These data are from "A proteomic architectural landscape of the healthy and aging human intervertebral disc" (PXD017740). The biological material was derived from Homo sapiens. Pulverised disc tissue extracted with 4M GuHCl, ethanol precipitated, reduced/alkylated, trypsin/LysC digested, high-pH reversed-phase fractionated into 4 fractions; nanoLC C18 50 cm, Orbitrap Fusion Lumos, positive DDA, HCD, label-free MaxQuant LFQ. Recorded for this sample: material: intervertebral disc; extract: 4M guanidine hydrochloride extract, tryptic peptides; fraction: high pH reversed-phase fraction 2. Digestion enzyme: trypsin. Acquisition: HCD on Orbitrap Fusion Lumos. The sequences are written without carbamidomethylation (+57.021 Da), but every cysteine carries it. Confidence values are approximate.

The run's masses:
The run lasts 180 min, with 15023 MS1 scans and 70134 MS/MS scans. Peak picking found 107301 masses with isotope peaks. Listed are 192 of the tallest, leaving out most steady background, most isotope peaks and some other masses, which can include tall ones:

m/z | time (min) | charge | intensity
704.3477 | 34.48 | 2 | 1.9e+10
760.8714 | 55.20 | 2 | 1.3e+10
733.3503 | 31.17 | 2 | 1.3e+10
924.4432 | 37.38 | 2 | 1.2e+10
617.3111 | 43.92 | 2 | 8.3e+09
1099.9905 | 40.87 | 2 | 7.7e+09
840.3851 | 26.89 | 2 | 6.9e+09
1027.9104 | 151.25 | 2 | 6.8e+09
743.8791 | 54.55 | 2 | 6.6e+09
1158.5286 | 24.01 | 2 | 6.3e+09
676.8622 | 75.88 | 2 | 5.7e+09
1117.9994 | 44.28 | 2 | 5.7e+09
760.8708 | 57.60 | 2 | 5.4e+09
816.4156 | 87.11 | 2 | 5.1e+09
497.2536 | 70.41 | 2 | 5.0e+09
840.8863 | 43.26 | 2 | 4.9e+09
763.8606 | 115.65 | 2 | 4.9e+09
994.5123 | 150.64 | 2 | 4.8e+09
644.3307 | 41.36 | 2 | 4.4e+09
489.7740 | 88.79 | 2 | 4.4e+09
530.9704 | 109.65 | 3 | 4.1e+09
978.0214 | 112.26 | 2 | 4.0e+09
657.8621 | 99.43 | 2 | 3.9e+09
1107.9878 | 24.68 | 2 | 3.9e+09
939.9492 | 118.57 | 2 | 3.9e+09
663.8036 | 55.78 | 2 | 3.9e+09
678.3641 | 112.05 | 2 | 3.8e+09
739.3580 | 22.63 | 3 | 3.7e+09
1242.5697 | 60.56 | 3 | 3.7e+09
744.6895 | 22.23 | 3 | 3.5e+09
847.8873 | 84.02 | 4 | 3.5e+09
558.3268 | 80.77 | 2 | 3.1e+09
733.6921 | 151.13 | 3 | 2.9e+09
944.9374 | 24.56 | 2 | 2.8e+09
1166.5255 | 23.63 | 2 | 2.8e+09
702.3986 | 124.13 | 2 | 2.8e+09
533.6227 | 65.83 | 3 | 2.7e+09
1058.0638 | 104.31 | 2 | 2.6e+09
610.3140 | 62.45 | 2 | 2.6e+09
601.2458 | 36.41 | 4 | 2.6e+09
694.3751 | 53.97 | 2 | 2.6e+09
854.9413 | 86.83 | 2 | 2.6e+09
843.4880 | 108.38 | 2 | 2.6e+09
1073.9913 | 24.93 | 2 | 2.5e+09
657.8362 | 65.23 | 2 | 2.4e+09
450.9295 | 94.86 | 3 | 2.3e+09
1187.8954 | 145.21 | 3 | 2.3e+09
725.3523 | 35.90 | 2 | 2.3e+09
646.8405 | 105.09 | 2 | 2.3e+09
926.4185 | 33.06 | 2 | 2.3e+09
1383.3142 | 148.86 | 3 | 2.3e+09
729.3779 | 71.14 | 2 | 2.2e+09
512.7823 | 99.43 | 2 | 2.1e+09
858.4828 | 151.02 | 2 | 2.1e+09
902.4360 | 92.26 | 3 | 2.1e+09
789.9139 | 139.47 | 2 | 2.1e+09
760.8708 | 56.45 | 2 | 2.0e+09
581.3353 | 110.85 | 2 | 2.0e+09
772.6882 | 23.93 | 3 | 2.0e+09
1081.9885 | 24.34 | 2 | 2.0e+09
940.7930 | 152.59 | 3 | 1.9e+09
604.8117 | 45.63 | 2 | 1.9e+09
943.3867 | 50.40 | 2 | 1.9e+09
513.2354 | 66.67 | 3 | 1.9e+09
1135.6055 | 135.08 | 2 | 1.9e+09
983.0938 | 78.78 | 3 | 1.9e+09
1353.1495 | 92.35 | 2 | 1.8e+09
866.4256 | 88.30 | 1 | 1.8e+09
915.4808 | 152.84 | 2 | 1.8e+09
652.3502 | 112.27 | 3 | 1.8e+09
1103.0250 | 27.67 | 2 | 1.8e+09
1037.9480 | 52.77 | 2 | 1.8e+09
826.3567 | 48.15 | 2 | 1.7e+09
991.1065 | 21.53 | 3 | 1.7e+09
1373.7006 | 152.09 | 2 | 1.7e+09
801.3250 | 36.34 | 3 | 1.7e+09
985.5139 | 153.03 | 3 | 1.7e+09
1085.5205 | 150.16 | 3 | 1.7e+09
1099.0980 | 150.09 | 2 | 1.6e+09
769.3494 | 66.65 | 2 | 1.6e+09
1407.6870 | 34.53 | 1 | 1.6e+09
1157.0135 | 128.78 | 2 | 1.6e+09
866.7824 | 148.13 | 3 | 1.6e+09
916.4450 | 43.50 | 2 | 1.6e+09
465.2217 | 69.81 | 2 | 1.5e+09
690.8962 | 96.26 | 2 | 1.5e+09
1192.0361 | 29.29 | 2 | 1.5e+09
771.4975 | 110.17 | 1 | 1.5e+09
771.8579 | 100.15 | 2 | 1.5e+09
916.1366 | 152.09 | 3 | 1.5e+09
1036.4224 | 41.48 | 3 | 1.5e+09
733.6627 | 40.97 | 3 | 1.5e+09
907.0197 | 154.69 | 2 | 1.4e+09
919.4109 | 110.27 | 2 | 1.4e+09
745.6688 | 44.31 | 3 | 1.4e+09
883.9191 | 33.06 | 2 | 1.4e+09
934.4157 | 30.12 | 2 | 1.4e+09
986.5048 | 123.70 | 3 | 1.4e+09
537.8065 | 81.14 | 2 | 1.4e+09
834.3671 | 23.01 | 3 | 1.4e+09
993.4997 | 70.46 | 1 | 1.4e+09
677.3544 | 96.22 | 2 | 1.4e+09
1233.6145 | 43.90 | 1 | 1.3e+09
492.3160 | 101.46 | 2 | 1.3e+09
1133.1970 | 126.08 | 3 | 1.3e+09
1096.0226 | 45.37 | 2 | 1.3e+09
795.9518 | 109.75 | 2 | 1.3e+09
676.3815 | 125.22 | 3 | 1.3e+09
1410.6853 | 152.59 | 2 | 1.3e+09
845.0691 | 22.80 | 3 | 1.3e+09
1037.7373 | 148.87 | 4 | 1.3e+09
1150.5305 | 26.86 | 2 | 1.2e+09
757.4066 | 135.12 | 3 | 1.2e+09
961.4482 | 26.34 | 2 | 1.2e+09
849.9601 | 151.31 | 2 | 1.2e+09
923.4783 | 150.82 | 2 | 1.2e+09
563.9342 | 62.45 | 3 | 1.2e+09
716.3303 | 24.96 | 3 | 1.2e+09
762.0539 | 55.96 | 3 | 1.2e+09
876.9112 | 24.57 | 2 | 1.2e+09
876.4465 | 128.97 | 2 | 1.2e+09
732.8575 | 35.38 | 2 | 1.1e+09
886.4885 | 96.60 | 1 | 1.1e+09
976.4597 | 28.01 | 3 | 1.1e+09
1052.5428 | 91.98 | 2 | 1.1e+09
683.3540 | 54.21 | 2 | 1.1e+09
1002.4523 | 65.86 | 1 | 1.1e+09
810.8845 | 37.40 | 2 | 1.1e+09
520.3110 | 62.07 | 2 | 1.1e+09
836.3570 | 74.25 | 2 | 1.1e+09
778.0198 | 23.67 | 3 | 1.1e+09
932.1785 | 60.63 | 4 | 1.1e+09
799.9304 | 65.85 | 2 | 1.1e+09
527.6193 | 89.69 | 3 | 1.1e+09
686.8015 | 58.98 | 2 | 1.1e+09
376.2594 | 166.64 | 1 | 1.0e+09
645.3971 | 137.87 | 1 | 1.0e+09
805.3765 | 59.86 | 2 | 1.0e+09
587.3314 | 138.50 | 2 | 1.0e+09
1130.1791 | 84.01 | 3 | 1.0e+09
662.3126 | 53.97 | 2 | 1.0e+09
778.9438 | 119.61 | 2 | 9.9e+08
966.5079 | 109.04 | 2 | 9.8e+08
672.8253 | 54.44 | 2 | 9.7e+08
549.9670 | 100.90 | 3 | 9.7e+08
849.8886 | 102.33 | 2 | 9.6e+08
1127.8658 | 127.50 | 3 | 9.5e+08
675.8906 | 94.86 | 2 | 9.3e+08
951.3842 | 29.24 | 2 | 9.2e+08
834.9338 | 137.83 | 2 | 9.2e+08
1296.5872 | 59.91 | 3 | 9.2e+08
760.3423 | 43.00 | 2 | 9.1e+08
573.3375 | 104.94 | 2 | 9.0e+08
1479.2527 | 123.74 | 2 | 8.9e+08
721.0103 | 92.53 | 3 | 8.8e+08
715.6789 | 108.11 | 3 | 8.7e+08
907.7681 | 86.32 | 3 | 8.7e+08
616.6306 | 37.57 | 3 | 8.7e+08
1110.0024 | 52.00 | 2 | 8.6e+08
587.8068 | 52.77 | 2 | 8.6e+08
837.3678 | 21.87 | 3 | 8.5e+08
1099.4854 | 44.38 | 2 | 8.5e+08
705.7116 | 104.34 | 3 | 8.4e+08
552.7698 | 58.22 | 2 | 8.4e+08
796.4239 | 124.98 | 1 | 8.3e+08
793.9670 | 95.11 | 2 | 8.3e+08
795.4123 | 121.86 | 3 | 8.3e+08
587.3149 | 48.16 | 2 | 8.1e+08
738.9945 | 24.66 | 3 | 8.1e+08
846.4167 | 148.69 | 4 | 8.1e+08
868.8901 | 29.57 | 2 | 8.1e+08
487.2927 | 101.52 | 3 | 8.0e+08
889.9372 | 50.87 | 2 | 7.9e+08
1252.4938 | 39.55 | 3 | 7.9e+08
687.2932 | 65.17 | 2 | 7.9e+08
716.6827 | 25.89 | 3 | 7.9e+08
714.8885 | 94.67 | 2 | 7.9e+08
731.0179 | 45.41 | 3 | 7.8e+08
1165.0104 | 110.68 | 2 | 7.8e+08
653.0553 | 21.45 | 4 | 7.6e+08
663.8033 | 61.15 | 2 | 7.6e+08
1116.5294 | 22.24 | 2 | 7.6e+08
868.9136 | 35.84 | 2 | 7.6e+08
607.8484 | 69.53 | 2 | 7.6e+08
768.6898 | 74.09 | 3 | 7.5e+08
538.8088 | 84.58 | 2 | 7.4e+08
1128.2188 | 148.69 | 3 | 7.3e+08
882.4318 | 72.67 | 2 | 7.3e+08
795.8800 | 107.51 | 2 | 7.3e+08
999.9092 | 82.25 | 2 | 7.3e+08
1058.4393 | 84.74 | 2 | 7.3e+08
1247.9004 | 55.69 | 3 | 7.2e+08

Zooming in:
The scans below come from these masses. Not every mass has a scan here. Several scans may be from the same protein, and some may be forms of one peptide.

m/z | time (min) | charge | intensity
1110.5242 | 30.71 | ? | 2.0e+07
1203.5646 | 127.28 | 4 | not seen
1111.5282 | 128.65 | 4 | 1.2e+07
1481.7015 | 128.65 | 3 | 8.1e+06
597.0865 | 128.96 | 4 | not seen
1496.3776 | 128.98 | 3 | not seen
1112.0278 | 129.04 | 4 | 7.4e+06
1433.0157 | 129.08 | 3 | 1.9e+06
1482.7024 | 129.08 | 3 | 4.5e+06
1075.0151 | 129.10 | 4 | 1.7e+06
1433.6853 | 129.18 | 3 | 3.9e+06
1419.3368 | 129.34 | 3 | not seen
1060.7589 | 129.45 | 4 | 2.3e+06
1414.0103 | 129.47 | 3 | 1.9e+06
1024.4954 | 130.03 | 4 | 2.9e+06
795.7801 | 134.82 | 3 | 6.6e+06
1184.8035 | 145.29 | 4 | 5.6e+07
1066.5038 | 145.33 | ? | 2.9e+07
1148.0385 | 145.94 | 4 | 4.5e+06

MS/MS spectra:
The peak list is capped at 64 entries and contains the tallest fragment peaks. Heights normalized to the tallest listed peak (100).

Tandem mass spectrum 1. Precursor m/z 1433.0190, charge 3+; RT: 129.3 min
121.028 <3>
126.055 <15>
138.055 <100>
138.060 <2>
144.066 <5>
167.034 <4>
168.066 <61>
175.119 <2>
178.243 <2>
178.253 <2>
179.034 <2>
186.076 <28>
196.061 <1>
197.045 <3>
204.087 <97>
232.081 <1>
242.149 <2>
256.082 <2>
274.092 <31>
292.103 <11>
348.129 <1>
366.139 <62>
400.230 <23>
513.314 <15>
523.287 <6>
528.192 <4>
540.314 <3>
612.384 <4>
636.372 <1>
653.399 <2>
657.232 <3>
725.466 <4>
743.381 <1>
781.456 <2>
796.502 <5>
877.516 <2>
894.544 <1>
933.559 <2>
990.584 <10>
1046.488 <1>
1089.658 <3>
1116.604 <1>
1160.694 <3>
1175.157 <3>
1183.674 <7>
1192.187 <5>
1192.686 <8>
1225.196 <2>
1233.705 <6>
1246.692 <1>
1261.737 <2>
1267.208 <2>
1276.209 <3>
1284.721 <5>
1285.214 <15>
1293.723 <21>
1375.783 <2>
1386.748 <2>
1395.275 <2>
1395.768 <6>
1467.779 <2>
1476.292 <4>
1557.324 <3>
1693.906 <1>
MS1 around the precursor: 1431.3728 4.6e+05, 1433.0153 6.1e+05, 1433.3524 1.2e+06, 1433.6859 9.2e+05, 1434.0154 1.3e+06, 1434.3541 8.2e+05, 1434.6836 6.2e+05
Interpretation: QLINALQIN(+1913.68)NTAVGHALVLPAGR, probability 90%
Source protein: Collagen alpha-3(VI) chain (COL6A3, P12111)
Annotated peaks:
| m/z | ion |
|---|---|
| 138.055 | HexNAc fragment |
| 144.066 | HexNAc fragment |
| 168.066 | HexNAc-2H2O |
| 175.119 | y1 |
| 186.076 | HexNAc-H2O |
| 204.087 | HexNAc |
| 242.149 | b2 |
| 274.092 | NeuAc-H2O |
| 292.103 | NeuAc |
| 366.139 | HexHexNAc |
| 400.230 | y4 |
| 513.314 | y5 |
| 523.287 | b5-NH3 |
| 528.192 | Hex2HexNAc |
| 540.314 | b5 |
| 612.384 | y6 |
| 636.372 | b6-NH3 |
| 653.399 | b6 |
| 657.232 | HexHexNAcNeuAc |
| 725.466 | y7 |
| 781.456 | b7 |
| 796.502 | y8 |
| 877.516 | b8-NH3 |
| 894.544 | b8 |
| 933.559 | y9 |
| 990.584 | y10 |
| 1089.658 | y11 |
| 1160.694 | y12 |
| 1192.187 | Y0^2 |
| 1192.686 | Y0^2 isotope |
| 1261.737 | y13 |
| 1293.723 | Y1^2 |
| 1375.783 | y14 |
| 1395.275 | Y2^2 |
| 1395.768 | Y2^2 isotope |
| 1476.292 | Y3^2 |
| 1557.324 | Y4^2 |

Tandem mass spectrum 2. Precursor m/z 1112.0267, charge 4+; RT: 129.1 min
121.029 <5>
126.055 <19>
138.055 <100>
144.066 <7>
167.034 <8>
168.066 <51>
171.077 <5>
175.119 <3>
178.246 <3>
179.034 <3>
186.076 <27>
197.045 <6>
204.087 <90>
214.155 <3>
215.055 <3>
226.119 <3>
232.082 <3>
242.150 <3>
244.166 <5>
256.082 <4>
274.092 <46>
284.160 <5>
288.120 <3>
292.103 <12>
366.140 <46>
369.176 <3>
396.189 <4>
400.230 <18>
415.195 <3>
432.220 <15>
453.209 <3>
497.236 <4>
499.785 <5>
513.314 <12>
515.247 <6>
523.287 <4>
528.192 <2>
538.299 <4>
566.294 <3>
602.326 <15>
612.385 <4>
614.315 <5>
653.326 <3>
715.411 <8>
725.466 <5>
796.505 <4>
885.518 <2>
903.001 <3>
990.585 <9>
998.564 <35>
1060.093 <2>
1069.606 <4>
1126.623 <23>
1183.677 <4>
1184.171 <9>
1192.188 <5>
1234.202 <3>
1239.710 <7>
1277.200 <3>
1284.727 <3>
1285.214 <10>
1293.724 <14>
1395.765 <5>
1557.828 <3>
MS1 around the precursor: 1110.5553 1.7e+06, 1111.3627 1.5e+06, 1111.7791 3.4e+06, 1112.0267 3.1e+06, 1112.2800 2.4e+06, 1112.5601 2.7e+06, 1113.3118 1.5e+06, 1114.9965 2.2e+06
Interpretation: QLINALQINNTAVGHALVLPAGR, glycosylated (about 2061 Da of glycan, composition uncertain), taking the precursor as the M+1 isotope peak, probability 90%
Source protein: Collagen alpha-3(VI) chain (COL6A3, P12111)
Annotated peaks:
| m/z | ion |
|---|---|
| 138.055 | HexNAc fragment |
| 144.066 | HexNAc fragment |
| 168.066 | HexNAc-2H2O |
| 175.119 | y1 |
| 186.076 | HexNAc-H2O |
| 204.087 | HexNAc |
| 214.155 | a2 |
| 226.119 | internal PAG |
| 242.150 | b2 |
| 366.140 | HexHexNAc |
| 400.230 | y4 |
| 513.314 | y5 |
| 523.287 | b5-NH3 |
| 528.192 | Hex2HexNAc |
| 612.385 | y6 |
| 725.466 | y7 |
| 796.505 | y8 |
| 990.585 | y10 |
| 1192.188 | Y0^2 |
| 1293.724 | Y1^2 |

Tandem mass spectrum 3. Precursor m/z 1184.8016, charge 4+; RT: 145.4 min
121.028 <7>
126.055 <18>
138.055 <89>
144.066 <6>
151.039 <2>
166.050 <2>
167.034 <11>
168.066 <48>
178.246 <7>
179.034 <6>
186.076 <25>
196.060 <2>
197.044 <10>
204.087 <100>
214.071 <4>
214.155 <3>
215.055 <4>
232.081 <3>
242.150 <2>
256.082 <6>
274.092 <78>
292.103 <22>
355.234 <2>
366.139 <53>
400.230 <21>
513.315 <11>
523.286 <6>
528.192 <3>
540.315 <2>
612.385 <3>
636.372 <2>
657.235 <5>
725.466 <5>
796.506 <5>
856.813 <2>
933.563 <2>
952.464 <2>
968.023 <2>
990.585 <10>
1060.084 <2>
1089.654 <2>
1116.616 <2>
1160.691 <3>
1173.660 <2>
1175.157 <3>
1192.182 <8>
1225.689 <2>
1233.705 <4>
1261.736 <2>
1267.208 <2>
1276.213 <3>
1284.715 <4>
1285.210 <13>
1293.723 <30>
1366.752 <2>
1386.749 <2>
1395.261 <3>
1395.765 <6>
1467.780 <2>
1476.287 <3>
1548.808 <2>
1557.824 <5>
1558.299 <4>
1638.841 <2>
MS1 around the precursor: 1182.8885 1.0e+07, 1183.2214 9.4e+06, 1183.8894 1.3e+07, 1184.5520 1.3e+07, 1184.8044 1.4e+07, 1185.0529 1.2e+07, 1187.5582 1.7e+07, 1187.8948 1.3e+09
Interpretation: QLINALQIN(+2350.83)NTAVGHALVLPAGR isolated at M+2, probability 90%
Source protein: Collagen alpha-3(VI) chain (COL6A3, P12111)
Annotated peaks:
| m/z | ion |
|---|---|
| 138.055 | HexNAc fragment |
| 144.066 | HexNAc fragment |
| 168.066 | HexNAc-2H2O |
| 186.076 | HexNAc-H2O |
| 204.087 | HexNAc |
| 214.155 | a2 |
| 242.150 | b2 |
| 274.092 | NeuAc-H2O |
| 292.103 | NeuAc |
| 355.234 | b3 |
| 366.139 | HexHexNAc |
| 400.230 | y4 |
| 513.315 | y5 |
| 523.286 | b5-NH3 |
| 528.192 | Hex2HexNAc |
| 540.315 | b5 |
| 612.385 | y6 |
| 636.372 | b6-NH3 |
| 657.235 | HexHexNAcNeuAc |
| 725.466 | y7 |
| 796.506 | y8 |
| 933.563 | y9 |
| 990.585 | y10 |
| 1089.654 | y11 |
| 1160.691 | y12 |
| 1192.182 | Y0^2 |
| 1261.736 | y13 |
| 1293.723 | Y1^2 |
| 1366.752 | Y1+Fuc^2 |
| 1395.261 | Y2^2 |
| 1395.765 | Y2^2 isotope |
| 1476.287 | Y3^2 |

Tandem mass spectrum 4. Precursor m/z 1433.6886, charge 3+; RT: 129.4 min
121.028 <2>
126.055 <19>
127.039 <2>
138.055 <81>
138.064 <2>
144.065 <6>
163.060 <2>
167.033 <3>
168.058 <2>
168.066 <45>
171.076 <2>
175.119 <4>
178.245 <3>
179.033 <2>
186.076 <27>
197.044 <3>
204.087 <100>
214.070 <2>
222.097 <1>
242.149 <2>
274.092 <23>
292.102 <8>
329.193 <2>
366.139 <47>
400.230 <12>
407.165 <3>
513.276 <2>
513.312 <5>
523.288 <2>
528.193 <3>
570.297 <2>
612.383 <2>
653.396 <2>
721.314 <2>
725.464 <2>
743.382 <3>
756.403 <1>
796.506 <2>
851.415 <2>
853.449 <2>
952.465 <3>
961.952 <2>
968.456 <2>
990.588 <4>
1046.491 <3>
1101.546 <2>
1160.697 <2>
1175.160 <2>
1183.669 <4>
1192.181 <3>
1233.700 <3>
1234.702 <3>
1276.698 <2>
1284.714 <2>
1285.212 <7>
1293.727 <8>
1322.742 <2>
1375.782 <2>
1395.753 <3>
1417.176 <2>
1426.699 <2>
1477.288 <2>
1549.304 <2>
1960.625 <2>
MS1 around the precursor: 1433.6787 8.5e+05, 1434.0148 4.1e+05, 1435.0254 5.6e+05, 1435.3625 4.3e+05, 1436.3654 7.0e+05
Interpretation: QLINALQIN(+1913.68)NTAVGHALVLPAGR isolated at M+2, probability 90%
Source protein: Collagen alpha-3(VI) chain (COL6A3, P12111)
Annotated peaks:
| m/z | ion |
|---|---|
| 138.055 | HexNAc fragment |
| 144.065 | HexNAc fragment |
| 168.066 | HexNAc-2H2O |
| 175.119 | y1 |
| 186.076 | HexNAc-H2O |
| 204.087 | HexNAc |
| 242.149 | b2 |
| 274.092 | NeuAc-H2O |
| 292.102 | NeuAc |
| 366.139 | HexHexNAc |
| 400.230 | y4 |
| 513.312 | y5 |
| 523.288 | b5-NH3 |
| 528.193 | Hex2HexNAc |
| 612.383 | y6 |
| 653.396 | b6 |
| 725.464 | y7 |
| 796.506 | y8 |
| 990.588 | y10 |
| 1160.697 | y12 |
| 1192.181 | Y0^2 |
| 1276.698 | b12-H2O |
| 1293.727 | Y1^2 |
| 1375.782 | y14 |

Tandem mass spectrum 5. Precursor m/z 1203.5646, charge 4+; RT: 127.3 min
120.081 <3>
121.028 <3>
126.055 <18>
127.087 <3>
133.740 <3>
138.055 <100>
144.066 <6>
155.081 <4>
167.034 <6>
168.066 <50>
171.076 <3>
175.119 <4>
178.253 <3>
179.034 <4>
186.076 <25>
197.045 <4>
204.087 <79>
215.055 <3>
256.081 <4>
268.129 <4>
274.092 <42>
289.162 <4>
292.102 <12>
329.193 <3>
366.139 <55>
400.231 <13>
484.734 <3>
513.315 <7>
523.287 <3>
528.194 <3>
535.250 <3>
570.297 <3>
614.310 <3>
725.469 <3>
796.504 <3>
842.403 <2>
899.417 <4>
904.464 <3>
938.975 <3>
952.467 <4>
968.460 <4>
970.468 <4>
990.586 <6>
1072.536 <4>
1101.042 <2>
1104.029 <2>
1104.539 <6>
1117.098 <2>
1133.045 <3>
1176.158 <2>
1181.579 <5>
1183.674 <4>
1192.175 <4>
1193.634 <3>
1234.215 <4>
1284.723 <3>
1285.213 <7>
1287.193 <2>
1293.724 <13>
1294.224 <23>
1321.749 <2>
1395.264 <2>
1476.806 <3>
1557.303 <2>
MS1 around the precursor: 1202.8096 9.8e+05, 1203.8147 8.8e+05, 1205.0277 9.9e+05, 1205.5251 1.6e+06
Interpretation: QLINALQINNTAVGHALVLPAGR carrying about 2426 Da of N-glycan of unsettled composition, taking the precursor as the M+2 isotope peak, probability 90%
Source protein: Collagen alpha-3(VI) chain (COL6A3, P12111)
Annotated peaks:
| m/z | ion |
|---|---|
| 138.055 | HexNAc fragment |
| 144.066 | HexNAc fragment |
| 168.066 | HexNAc-2H2O |
| 175.119 | y1 |
| 186.076 | HexNAc-H2O |
| 204.087 | HexNAc |
| 366.139 | HexHexNAc |
| 400.231 | y4 |
| 513.315 | y5 |
| 523.287 | b5-NH3 |
| 528.194 | Hex2HexNAc |
| 725.469 | y7 |
| 796.504 | y8 |
| 990.586 | y10 |
| 1192.175 | Y0^2 |
| 1293.724 | Y1^2 |
| 1294.224 | Y1^2 isotope |
| 1395.264 | Y2^2 |
| 1557.303 | Y4^2 |

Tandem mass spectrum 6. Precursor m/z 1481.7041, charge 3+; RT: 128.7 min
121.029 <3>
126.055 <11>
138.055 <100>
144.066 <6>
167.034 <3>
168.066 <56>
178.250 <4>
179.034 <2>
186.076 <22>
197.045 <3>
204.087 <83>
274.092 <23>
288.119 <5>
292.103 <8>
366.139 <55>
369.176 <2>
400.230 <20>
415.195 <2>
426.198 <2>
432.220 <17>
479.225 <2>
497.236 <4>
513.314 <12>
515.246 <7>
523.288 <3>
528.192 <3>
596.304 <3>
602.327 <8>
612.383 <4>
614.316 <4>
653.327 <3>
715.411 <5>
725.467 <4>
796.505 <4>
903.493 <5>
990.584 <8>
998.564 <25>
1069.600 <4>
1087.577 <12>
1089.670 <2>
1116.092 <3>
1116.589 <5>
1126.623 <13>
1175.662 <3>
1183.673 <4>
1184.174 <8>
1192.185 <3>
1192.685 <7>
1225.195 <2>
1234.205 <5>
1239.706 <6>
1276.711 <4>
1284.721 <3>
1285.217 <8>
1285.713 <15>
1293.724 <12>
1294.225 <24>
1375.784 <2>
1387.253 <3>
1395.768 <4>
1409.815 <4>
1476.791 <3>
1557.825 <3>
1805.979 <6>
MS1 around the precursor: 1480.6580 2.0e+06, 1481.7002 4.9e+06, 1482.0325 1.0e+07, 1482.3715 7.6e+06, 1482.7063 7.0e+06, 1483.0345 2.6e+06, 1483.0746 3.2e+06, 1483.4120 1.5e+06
Interpretation: QLINALQINNTAVGHALVLPAGR, glycosylated (about 2060 Da of glycan, composition uncertain), probability 90%
Source protein: Collagen alpha-3(VI) chain (COL6A3, P12111)
Annotated peaks:
| m/z | ion |
|---|---|
| 138.055 | HexNAc fragment |
| 144.066 | HexNAc fragment |
| 168.066 | HexNAc-2H2O |
| 186.076 | HexNAc-H2O |
| 204.087 | HexNAc |
| 274.092 | NeuAc-H2O |
| 292.103 | NeuAc |
| 366.139 | HexHexNAc |
| 400.230 | y4 |
| 513.314 | y5 |
| 523.288 | b5-NH3 |
| 528.192 | Hex2HexNAc |
| 612.383 | y6 |
| 725.467 | y7 |
| 796.505 | y8 |
| 990.584 | y10 |
| 1192.185 | Y0^2 |
| 1192.685 | Y0^2 isotope |
| 1276.711 | b12-H2O |
| 1293.724 | Y1^2 |
| 1294.225 | Y1^2 isotope |
| 1375.784 | y14 |

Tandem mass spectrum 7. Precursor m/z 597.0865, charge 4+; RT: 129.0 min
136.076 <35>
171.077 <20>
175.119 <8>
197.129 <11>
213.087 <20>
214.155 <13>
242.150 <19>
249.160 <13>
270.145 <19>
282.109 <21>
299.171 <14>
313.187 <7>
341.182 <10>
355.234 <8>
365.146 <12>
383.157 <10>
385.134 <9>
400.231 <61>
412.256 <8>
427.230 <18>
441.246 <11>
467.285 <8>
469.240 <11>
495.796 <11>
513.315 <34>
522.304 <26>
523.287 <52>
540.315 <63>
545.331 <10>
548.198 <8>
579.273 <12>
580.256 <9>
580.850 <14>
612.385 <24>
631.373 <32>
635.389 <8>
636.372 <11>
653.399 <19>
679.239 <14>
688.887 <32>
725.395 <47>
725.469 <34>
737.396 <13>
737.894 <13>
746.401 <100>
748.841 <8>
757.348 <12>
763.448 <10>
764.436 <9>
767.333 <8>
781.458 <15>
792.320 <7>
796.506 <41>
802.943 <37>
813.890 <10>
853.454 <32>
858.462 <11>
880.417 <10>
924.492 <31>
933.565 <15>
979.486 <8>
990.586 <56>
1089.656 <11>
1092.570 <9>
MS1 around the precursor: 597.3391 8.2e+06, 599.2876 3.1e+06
Interpretation: QLINALQIN(+0.98)N(+0.98)TAVGHALVLPAGR, probability 99%
Source protein: Collagen alpha-3(VI) chain (COL6A3, P12111)
Annotated peaks:
| m/z | ion |
|---|---|
| 175.119 | y1 |
| 214.155 | a2 |
| 242.150 | b2 |
| 299.171 | internal INA |
| 313.187 | internal ALQ |
| 355.234 | b3 |
| 400.231 | y4 |
| 412.256 | internal LINA |
| 427.230 | internal NALQ |
| 467.285 | y9^2 |
| 495.796 | y10^2 |
| 513.315 | y5 |
| 522.304 | b5-H2O |
| 523.287 | b5-NH3 |
| 540.315 | b5 |
| 545.331 | y11^2 |
| 580.850 | y12^2 |
| 612.385 | y6 |
| 631.373 | y13^2 |
| 635.389 | b6-H2O |
| 636.372 | b6-NH3 |
| 653.399 | b6 |
| 688.887 | y14^2 |
| 725.469 | y7 |
| 737.396 | y15-H2O^2 |
| 737.894 | y15-NH3^2 |
| 746.401 | y15^2 |
| 763.448 | b7-H2O |
| 764.436 | b7-NH3 |
| 781.458 | b7 |
| 796.506 | y8 |
| 802.943 | y16^2 |
| 858.462 | y17-NH3^2 |
| 933.565 | y9 |
| 990.586 | y10 |
| 1089.656 | y11 |

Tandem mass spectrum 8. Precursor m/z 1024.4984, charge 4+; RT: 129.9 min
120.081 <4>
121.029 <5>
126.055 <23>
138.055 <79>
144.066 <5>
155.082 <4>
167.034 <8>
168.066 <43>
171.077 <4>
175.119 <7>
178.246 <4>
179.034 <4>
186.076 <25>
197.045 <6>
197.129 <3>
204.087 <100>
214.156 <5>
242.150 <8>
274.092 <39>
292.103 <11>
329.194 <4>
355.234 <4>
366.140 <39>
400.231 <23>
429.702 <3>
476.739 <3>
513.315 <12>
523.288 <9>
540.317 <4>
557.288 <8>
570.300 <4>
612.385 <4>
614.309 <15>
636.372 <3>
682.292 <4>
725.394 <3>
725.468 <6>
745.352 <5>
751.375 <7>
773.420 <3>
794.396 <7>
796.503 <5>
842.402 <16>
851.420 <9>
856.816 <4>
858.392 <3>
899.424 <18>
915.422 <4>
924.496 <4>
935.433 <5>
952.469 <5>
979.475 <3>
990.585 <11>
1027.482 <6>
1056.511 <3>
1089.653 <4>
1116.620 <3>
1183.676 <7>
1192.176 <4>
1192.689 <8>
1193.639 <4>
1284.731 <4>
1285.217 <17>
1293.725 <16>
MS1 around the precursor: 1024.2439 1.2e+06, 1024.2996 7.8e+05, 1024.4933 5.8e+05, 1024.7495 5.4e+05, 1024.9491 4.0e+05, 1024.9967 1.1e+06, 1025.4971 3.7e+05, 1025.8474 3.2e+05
Interpretation: QLINALQIN(+1710.60)NTAVGHALVLPAGR isolated at M+1, probability 90%
Source protein: Collagen alpha-3(VI) chain (COL6A3, P12111)
Annotated peaks:
| m/z | ion |
|---|---|
| 138.055 | HexNAc fragment |
| 144.066 | HexNAc fragment |
| 168.066 | HexNAc-2H2O |
| 175.119 | y1 |
| 186.076 | HexNAc-H2O |
| 204.087 | HexNAc |
| 214.156 | a2 |
| 242.150 | b2 |
| 274.092 | NeuAc-H2O |
| 292.103 | NeuAc |
| 355.234 | b3 |
| 366.140 | HexHexNAc |
| 400.231 | y4 |
| 513.315 | y5 |
| 523.288 | b5-NH3 |
| 540.317 | b5 |
| 612.385 | y6 |
| 636.372 | b6-NH3 |
| 725.468 | y7 |
| 796.503 | y8 |
| 990.585 | y10 |
| 1089.653 | y11 |
| 1192.176 | Y0^2 |
| 1293.725 | Y1^2 |

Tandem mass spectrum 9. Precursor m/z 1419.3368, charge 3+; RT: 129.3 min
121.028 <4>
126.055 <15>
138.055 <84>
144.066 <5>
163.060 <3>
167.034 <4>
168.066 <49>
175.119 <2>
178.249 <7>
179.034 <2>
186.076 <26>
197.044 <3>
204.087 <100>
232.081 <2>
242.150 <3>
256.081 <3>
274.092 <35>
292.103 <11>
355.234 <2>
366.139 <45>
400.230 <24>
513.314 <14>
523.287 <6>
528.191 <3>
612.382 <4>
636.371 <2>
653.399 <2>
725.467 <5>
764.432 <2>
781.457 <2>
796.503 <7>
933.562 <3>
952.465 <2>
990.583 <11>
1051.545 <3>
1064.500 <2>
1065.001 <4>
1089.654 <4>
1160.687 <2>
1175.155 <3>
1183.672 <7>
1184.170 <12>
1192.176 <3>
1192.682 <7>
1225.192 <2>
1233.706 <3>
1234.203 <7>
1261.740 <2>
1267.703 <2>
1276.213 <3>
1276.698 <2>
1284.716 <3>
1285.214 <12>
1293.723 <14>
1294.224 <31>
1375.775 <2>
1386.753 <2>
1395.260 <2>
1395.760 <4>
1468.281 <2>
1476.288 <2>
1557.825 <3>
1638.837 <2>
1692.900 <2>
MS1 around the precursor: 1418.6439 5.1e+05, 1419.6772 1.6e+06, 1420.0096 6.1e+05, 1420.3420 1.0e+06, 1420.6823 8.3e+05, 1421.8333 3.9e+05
Interpretation: QLINALQIN(+1872.65)NTAVGHALVLPAGR, probability 90%
Source protein: Collagen alpha-3(VI) chain (COL6A3, P12111)
Annotated peaks:
| m/z | ion |
|---|---|
| 138.055 | HexNAc fragment |
| 144.066 | HexNAc fragment |
| 168.066 | HexNAc-2H2O |
| 175.119 | y1 |
| 186.076 | HexNAc-H2O |
| 204.087 | HexNAc |
| 242.150 | b2 |
| 274.092 | NeuAc-H2O |
| 292.103 | NeuAc |
| 355.234 | b3 |
| 366.139 | HexHexNAc |
| 400.230 | y4 |
| 513.314 | y5 |
| 523.287 | b5-NH3 |
| 528.191 | Hex2HexNAc |
| 612.382 | y6 |
| 636.371 | b6-NH3 |
| 653.399 | b6 |
| 725.467 | y7 |
| 764.432 | b7-NH3 |
| 781.457 | b7 |
| 796.503 | y8 |
| 933.562 | y9 |
| 990.583 | y10 |
| 1089.654 | y11 |
| 1160.687 | y12 |
| 1192.176 | Y0^2 |
| 1192.682 | Y0^2 isotope |
| 1261.740 | y13 |
| 1276.698 | b12-H2O |
| 1293.723 | Y1^2 |
| 1294.224 | Y1^2 isotope |
| 1375.775 | y14 |
| 1395.260 | Y2^2 |
| 1395.760 | Y2^2 isotope |
| 1476.288 | Y3^2 |

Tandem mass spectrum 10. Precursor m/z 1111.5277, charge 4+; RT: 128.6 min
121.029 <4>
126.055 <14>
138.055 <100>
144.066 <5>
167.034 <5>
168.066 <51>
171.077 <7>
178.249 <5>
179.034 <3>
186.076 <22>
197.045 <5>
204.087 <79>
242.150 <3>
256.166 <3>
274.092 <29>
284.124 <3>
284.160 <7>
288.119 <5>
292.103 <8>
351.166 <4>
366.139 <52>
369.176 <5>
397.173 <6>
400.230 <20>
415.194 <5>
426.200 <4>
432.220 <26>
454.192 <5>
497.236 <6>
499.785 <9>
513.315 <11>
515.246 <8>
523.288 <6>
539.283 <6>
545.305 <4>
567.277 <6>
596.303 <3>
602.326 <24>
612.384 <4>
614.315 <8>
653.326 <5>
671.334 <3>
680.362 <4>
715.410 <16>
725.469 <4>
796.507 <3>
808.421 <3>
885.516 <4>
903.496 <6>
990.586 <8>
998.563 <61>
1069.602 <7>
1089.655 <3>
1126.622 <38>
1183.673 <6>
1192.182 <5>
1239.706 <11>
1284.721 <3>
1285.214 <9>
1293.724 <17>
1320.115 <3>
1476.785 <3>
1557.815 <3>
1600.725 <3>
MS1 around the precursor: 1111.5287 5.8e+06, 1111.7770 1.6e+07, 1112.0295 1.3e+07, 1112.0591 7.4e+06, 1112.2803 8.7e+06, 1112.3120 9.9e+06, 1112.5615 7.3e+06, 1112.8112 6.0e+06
Interpretation: QLINALQINNTAVGHALVLPAGR plus an N-glycan near 2060 Da; its composition is open, probability 90%
Source protein: Collagen alpha-3(VI) chain (COL6A3, P12111)
Annotated peaks:
| m/z | ion |
|---|---|
| 138.055 | HexNAc fragment |
| 144.066 | HexNAc fragment |
| 168.066 | HexNAc-2H2O |
| 186.076 | HexNAc-H2O |
| 204.087 | HexNAc |
| 242.150 | b2 |
| 274.092 | NeuAc-H2O |
| 292.103 | NeuAc |
| 366.139 | HexHexNAc |
| 400.230 | y4 |
| 513.315 | y5 |
| 523.288 | b5-NH3 |
| 612.384 | y6 |
| 725.469 | y7 |
| 796.507 | y8 |
| 990.586 | y10 |
| 1089.655 | y11 |
| 1192.182 | Y0^2 |
| 1293.724 | Y1^2 |

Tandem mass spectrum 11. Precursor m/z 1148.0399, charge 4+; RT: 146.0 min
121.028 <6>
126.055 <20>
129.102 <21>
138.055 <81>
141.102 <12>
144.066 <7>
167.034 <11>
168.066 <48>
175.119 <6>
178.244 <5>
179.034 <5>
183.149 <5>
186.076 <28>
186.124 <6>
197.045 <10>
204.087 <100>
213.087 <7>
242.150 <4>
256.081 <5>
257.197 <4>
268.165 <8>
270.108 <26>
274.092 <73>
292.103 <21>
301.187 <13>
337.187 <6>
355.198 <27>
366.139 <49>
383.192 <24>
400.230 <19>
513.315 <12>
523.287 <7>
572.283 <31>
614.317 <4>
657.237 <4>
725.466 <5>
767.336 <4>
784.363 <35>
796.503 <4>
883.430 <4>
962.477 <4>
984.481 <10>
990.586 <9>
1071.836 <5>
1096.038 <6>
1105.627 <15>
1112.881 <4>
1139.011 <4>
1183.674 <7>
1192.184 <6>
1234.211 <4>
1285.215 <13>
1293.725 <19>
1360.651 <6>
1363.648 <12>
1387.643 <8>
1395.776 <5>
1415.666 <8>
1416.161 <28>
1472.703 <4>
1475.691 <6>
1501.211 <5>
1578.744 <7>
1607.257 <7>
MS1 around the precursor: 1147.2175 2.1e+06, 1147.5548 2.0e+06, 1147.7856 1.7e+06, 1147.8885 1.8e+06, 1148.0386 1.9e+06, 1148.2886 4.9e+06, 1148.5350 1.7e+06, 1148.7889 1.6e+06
Interpretation: QLINALQIN(+2204.77)NTAVGHALVLPAGR isolated at M+1, probability 90%
Source protein: Collagen alpha-3(VI) chain (COL6A3, P12111)
Annotated peaks:
| m/z | ion |
|---|---|
| 138.055 | HexNAc fragment |
| 144.066 | HexNAc fragment |
| 168.066 | HexNAc-2H2O |
| 175.119 | y1 |
| 186.076 | HexNAc-H2O |
| 204.087 | HexNAc |
| 242.150 | b2 |
| 274.092 | NeuAc-H2O |
| 292.103 | NeuAc |
| 366.139 | HexHexNAc |
| 400.230 | y4 |
| 513.315 | y5 |
| 523.287 | b5-NH3 |
| 657.237 | HexHexNAcNeuAc |
| 725.466 | y7 |
| 796.503 | y8 |
| 990.586 | y10 |
| 1192.184 | Y0^2 |
| 1293.725 | Y1^2 |

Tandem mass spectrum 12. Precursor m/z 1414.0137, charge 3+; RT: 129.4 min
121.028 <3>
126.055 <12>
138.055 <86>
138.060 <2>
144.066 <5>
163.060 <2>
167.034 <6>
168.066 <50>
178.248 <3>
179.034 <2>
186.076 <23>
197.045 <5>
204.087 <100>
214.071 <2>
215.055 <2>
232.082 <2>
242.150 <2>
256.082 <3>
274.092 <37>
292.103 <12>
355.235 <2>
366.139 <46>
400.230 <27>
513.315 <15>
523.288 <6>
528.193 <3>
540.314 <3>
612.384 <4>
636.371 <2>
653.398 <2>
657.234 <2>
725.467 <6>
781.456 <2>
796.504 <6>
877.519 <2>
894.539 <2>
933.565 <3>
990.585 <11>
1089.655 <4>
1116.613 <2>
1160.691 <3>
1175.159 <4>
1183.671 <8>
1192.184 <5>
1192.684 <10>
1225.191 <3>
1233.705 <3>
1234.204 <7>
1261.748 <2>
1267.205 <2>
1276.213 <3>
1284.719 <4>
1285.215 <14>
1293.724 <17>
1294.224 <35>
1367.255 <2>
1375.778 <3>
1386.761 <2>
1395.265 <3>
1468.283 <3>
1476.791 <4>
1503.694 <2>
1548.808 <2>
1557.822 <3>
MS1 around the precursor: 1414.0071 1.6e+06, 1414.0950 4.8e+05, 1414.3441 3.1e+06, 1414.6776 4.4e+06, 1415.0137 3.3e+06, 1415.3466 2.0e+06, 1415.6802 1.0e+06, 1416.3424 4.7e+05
Interpretation: QLINALQINNTAVGHALVLPAGR, glycosylated (about 1857 Da of glycan, composition uncertain), probability 90%
Source protein: Collagen alpha-3(VI) chain (COL6A3, P12111)
Annotated peaks:
| m/z | ion |
|---|---|
| 138.055 | HexNAc fragment |
| 144.066 | HexNAc fragment |
| 168.066 | HexNAc-2H2O |
| 186.076 | HexNAc-H2O |
| 204.087 | HexNAc |
| 242.150 | b2 |
| 274.092 | NeuAc-H2O |
| 292.103 | NeuAc |
| 355.235 | b3 |
| 366.139 | HexHexNAc |
| 400.230 | y4 |
| 513.315 | y5 |
| 523.288 | b5-NH3 |
| 528.193 | Hex2HexNAc |
| 540.314 | b5 |
| 612.384 | y6 |
| 636.371 | b6-NH3 |
| 653.398 | b6 |
| 657.234 | HexHexNAcNeuAc |
| 725.467 | y7 |
| 781.456 | b7 |
| 796.504 | y8 |
| 877.519 | b8-NH3 |
| 894.539 | b8 |
| 933.565 | y9 |
| 990.585 | y10 |
| 1089.655 | y11 |
| 1160.691 | y12 |
| 1192.184 | Y0^2 |
| 1192.684 | Y0^2 isotope |
| 1261.748 | y13 |
| 1293.724 | Y1^2 |
| 1294.224 | Y1^2 isotope |
| 1375.778 | y14 |
| 1395.265 | Y2^2 |
| 1468.283 | Y2+Fuc^2 |

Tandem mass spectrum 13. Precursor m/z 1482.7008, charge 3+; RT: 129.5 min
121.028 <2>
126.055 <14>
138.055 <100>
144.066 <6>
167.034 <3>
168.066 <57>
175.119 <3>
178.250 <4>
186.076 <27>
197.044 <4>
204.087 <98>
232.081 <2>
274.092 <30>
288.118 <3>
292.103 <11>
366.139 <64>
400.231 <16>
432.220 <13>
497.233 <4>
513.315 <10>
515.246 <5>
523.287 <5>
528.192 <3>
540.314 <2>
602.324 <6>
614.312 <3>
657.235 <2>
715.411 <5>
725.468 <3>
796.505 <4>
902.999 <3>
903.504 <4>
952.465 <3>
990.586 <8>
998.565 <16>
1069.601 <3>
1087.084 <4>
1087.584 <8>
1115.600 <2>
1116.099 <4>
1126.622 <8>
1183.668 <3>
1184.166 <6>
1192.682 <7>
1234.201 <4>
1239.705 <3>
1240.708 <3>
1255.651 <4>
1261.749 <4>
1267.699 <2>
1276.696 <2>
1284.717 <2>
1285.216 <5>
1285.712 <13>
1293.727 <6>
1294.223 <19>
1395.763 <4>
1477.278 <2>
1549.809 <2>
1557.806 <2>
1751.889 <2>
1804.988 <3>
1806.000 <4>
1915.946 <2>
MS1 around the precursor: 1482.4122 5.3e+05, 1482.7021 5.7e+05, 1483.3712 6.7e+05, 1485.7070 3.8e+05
Interpretation: none found

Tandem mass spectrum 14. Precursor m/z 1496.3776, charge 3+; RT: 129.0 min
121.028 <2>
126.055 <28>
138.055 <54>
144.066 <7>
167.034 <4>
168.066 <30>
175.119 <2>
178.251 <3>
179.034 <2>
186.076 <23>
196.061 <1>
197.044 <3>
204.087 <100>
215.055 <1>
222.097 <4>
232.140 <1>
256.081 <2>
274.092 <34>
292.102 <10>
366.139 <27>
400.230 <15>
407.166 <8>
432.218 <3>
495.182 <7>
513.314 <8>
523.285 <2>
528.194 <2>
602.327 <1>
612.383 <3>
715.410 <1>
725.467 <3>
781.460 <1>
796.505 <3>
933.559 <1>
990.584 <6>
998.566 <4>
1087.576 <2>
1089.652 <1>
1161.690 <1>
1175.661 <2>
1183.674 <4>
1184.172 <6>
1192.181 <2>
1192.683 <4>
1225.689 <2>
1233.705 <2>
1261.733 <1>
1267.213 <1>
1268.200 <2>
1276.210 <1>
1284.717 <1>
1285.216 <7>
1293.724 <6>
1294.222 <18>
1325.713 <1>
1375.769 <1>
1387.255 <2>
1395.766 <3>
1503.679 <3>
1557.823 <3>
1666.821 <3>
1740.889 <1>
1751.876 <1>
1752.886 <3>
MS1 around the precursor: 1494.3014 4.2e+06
Interpretation: QLINALQINNTAVGHALVLPAGR, glycosylated (about 2102 Da of glycan, composition uncertain), taking the precursor as the M+2 isotope peak, probability 90%
Source protein: Collagen alpha-3(VI) chain (COL6A3, P12111)
Annotated peaks:
| m/z | ion |
|---|---|
| 138.055 | HexNAc fragment |
| 144.066 | HexNAc fragment |
| 168.066 | HexNAc-2H2O |
| 175.119 | y1 |
| 186.076 | HexNAc-H2O |
| 204.087 | HexNAc |
| 232.140 | y2 |
| 366.139 | HexHexNAc |
| 400.230 | y4 |
| 513.314 | y5 |
| 523.285 | b5-NH3 |
| 528.194 | Hex2HexNAc |
| 612.383 | y6 |
| 725.467 | y7 |
| 781.460 | b7 |
| 796.505 | y8 |
| 933.559 | y9 |
| 990.584 | y10 |
| 1089.652 | y11 |
| 1192.181 | Y0^2 |
| 1192.683 | Y0^2 isotope |
| 1261.733 | y13 |
| 1293.724 | Y1^2 |
| 1294.222 | Y1^2 isotope |
| 1375.769 | y14 |

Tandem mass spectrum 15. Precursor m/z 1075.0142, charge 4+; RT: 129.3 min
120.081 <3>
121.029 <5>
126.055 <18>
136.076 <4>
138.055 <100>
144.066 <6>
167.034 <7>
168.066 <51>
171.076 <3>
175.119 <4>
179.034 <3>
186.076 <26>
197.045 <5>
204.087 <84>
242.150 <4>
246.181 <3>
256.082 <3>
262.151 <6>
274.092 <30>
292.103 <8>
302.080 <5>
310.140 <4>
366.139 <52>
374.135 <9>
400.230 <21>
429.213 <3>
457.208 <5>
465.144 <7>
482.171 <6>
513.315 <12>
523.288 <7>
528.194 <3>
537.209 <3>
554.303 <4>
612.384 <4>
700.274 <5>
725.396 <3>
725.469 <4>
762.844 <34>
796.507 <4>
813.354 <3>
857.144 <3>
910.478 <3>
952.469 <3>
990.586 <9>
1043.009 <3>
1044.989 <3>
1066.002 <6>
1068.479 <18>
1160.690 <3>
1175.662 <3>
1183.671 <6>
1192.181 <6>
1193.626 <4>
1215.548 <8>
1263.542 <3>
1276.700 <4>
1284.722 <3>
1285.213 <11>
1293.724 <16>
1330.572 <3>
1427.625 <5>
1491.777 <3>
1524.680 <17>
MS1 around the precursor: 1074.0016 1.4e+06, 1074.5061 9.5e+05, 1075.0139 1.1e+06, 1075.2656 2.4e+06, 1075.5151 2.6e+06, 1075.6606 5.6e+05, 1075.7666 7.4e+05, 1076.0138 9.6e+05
Interpretation: QLINALQIN(+1913.68)NTAVGHALVLPAGR, probability 90%
Source protein: Collagen alpha-3(VI) chain (COL6A3, P12111)
Annotated peaks:
| m/z | ion |
|---|---|
| 138.055 | HexNAc fragment |
| 144.066 | HexNAc fragment |
| 168.066 | HexNAc-2H2O |
| 175.119 | y1 |
| 186.076 | HexNAc-H2O |
| 204.087 | HexNAc |
| 242.150 | b2 |
| 274.092 | NeuAc-H2O |
| 292.103 | NeuAc |
| 366.139 | HexHexNAc |
| 400.230 | y4 |
| 513.315 | y5 |
| 523.288 | b5-NH3 |
| 528.194 | Hex2HexNAc |
| 612.384 | y6 |
| 725.469 | y7 |
| 796.507 | y8 |
| 990.586 | y10 |
| 1160.690 | y12 |
| 1192.181 | Y0^2 |
| 1276.700 | b12-H2O |
| 1293.724 | Y1^2 |

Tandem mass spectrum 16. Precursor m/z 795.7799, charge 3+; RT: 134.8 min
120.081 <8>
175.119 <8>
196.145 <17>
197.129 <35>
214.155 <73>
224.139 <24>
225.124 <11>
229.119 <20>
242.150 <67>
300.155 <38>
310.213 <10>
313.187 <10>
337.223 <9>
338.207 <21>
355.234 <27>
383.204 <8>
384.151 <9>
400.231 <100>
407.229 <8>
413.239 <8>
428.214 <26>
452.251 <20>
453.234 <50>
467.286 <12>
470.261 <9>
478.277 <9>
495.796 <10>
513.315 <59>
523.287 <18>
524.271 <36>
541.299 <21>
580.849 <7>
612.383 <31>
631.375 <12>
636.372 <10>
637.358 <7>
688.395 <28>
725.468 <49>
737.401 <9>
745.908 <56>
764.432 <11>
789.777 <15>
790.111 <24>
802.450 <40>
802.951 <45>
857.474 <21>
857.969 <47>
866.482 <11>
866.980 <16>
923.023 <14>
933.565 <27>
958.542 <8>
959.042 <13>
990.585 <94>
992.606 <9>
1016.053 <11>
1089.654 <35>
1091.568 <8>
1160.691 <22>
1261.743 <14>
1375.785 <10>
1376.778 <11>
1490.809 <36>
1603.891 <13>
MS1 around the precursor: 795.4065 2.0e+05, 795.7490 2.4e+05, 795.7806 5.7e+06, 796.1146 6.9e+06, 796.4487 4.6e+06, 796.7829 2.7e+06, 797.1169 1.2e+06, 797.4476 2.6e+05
Same neutral mass as scan 7, at another charge, but 6 min later. A modification may sit on another residue here, which would move the fragments between the two sites. Shared peaks include scan 7's y7, y9, y9^2, y10, y10^2, y11, y12^2 and y13^2.
Interpretation: QLIN(+0.98)ALQIN(+0.98)NTAVGHALVLPAGR, probability 95%
Source protein: Collagen alpha-3(VI) chain (COL6A3, P12111)
Annotated peaks:
| m/z | ion |
|---|---|
| 175.119 | y1 |
| 214.155 | a2 |
| 224.139 | b2-H2O |
| 225.124 | b2-NH3 |
| 229.119 | internal IN(+0.98) |
| 242.150 | b2 |
| 300.155 | internal IN(+0.98)A |
| 310.213 | internal VLP |
| 313.187 | internal ALQ |
| 337.223 | b3-H2O |
| 338.207 | b3-NH3 |
| 355.234 | b3 |
| 383.204 | y4-NH3 |
| 400.231 | y4 |
| 413.239 | internal LIN(+0.98)A |
| 428.214 | internal N(+0.98)ALQ |
| 452.251 | b4-H2O |
| 453.234 | b4-NH3 |
| 467.286 | y9^2 |
| 470.261 | b4 |
| 495.796 | y10^2 |
| 513.315 | y5 |
| 523.287 | b5-H2O |
| 524.271 | b5-NH3 |
| 541.299 | b5 |
| 580.849 | y12^2 |
| 612.383 | y6 |
| 631.375 | y13^2 |
| 636.372 | b6-H2O |
| 637.358 | b6-NH3 |
| 688.395 | y14^2 |
| 725.468 | y7 |
| 737.401 | y15-NH3^2 |
| 745.908 | y15^2 |
| 764.432 | b7-H2O |
| 789.777 | precursor-H2O^3 |
| 790.111 | precursor-NH3^3 |
| 802.450 | y16^2 |
| 802.951 | y16^2 isotope |
| 857.474 | y17-H2O^2 |
| 857.969 | y17-NH3^2 |
| 866.482 | y17^2 |
| 866.980 | y17^2 isotope |
| 923.023 | y18^2 |
| 933.565 | y9 |
| 958.542 | y19^2 |
| 959.042 | y19^2 isotope |
| 990.585 | y10 |
| 1016.053 | y20^2 |
| 1089.654 | y11 |
| 1160.691 | y12 |
| 1261.743 | y13 |
| 1375.785 | y14 |
| 1376.778 | y14 isotope |
| 1490.809 | y15 |
| 1603.891 | y16 |

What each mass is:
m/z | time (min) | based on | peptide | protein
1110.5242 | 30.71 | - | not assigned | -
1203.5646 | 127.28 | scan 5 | QLINALQINNTAVGHALVLPAGR plus an N-glycan near 2426 Da; its composition is open, taking the precursor as the M+2 isotope peak | COL6A3
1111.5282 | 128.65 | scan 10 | QLINALQINNTAVGHALVLPAGR, glycosylated (about 2060 Da of glycan, composition uncertain) | COL6A3
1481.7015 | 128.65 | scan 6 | QLINALQINNTAVGHALVLPAGR with an N-glycan of about 2060 Da, composition not settled | COL6A3
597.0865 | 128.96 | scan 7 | QLINALQIN(+0.98)N(+0.98)TAVGHALVLPAGR | COL6A3
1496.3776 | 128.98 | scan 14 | QLINALQINNTAVGHALVLPAGR carrying about 2102 Da of N-glycan of unsettled composition, taking the precursor as the M+2 isotope peak | COL6A3
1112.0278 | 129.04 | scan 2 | QLINALQINNTAVGHALVLPAGR carrying about 2061 Da of N-glycan of unsettled composition, taking the precursor as the M+1 isotope peak | COL6A3
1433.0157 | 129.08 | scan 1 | QLINALQIN(+1913.68)NTAVGHALVLPAGR | COL6A3
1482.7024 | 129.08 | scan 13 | not assigned | -
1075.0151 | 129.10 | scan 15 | QLINALQIN(+1913.68)NTAVGHALVLPAGR | COL6A3
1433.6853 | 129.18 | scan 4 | QLINALQIN(+1913.68)NTAVGHALVLPAGR isolated at M+2 | COL6A3
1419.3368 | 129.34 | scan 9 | QLINALQIN(+1872.65)NTAVGHALVLPAGR | COL6A3
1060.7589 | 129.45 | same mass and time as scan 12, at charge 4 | QLINALQINNTAVGHALVLPAGR with an N-glycan of about 1857 Da, composition not settled | COL6A3
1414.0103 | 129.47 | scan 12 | QLINALQINNTAVGHALVLPAGR, glycosylated (about 1857 Da of glycan, composition uncertain) | COL6A3
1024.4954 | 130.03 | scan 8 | QLINALQIN(+1710.60)NTAVGHALVLPAGR isolated at M+1 | COL6A3
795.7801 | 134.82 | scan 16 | QLIN(+0.98)ALQIN(+0.98)NTAVGHALVLPAGR | COL6A3
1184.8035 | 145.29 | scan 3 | QLINALQIN(+2350.83)NTAVGHALVLPAGR isolated at M+2 | COL6A3
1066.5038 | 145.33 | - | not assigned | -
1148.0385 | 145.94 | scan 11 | QLINALQIN(+2204.77)NTAVGHALVLPAGR isolated at M+1 | COL6A3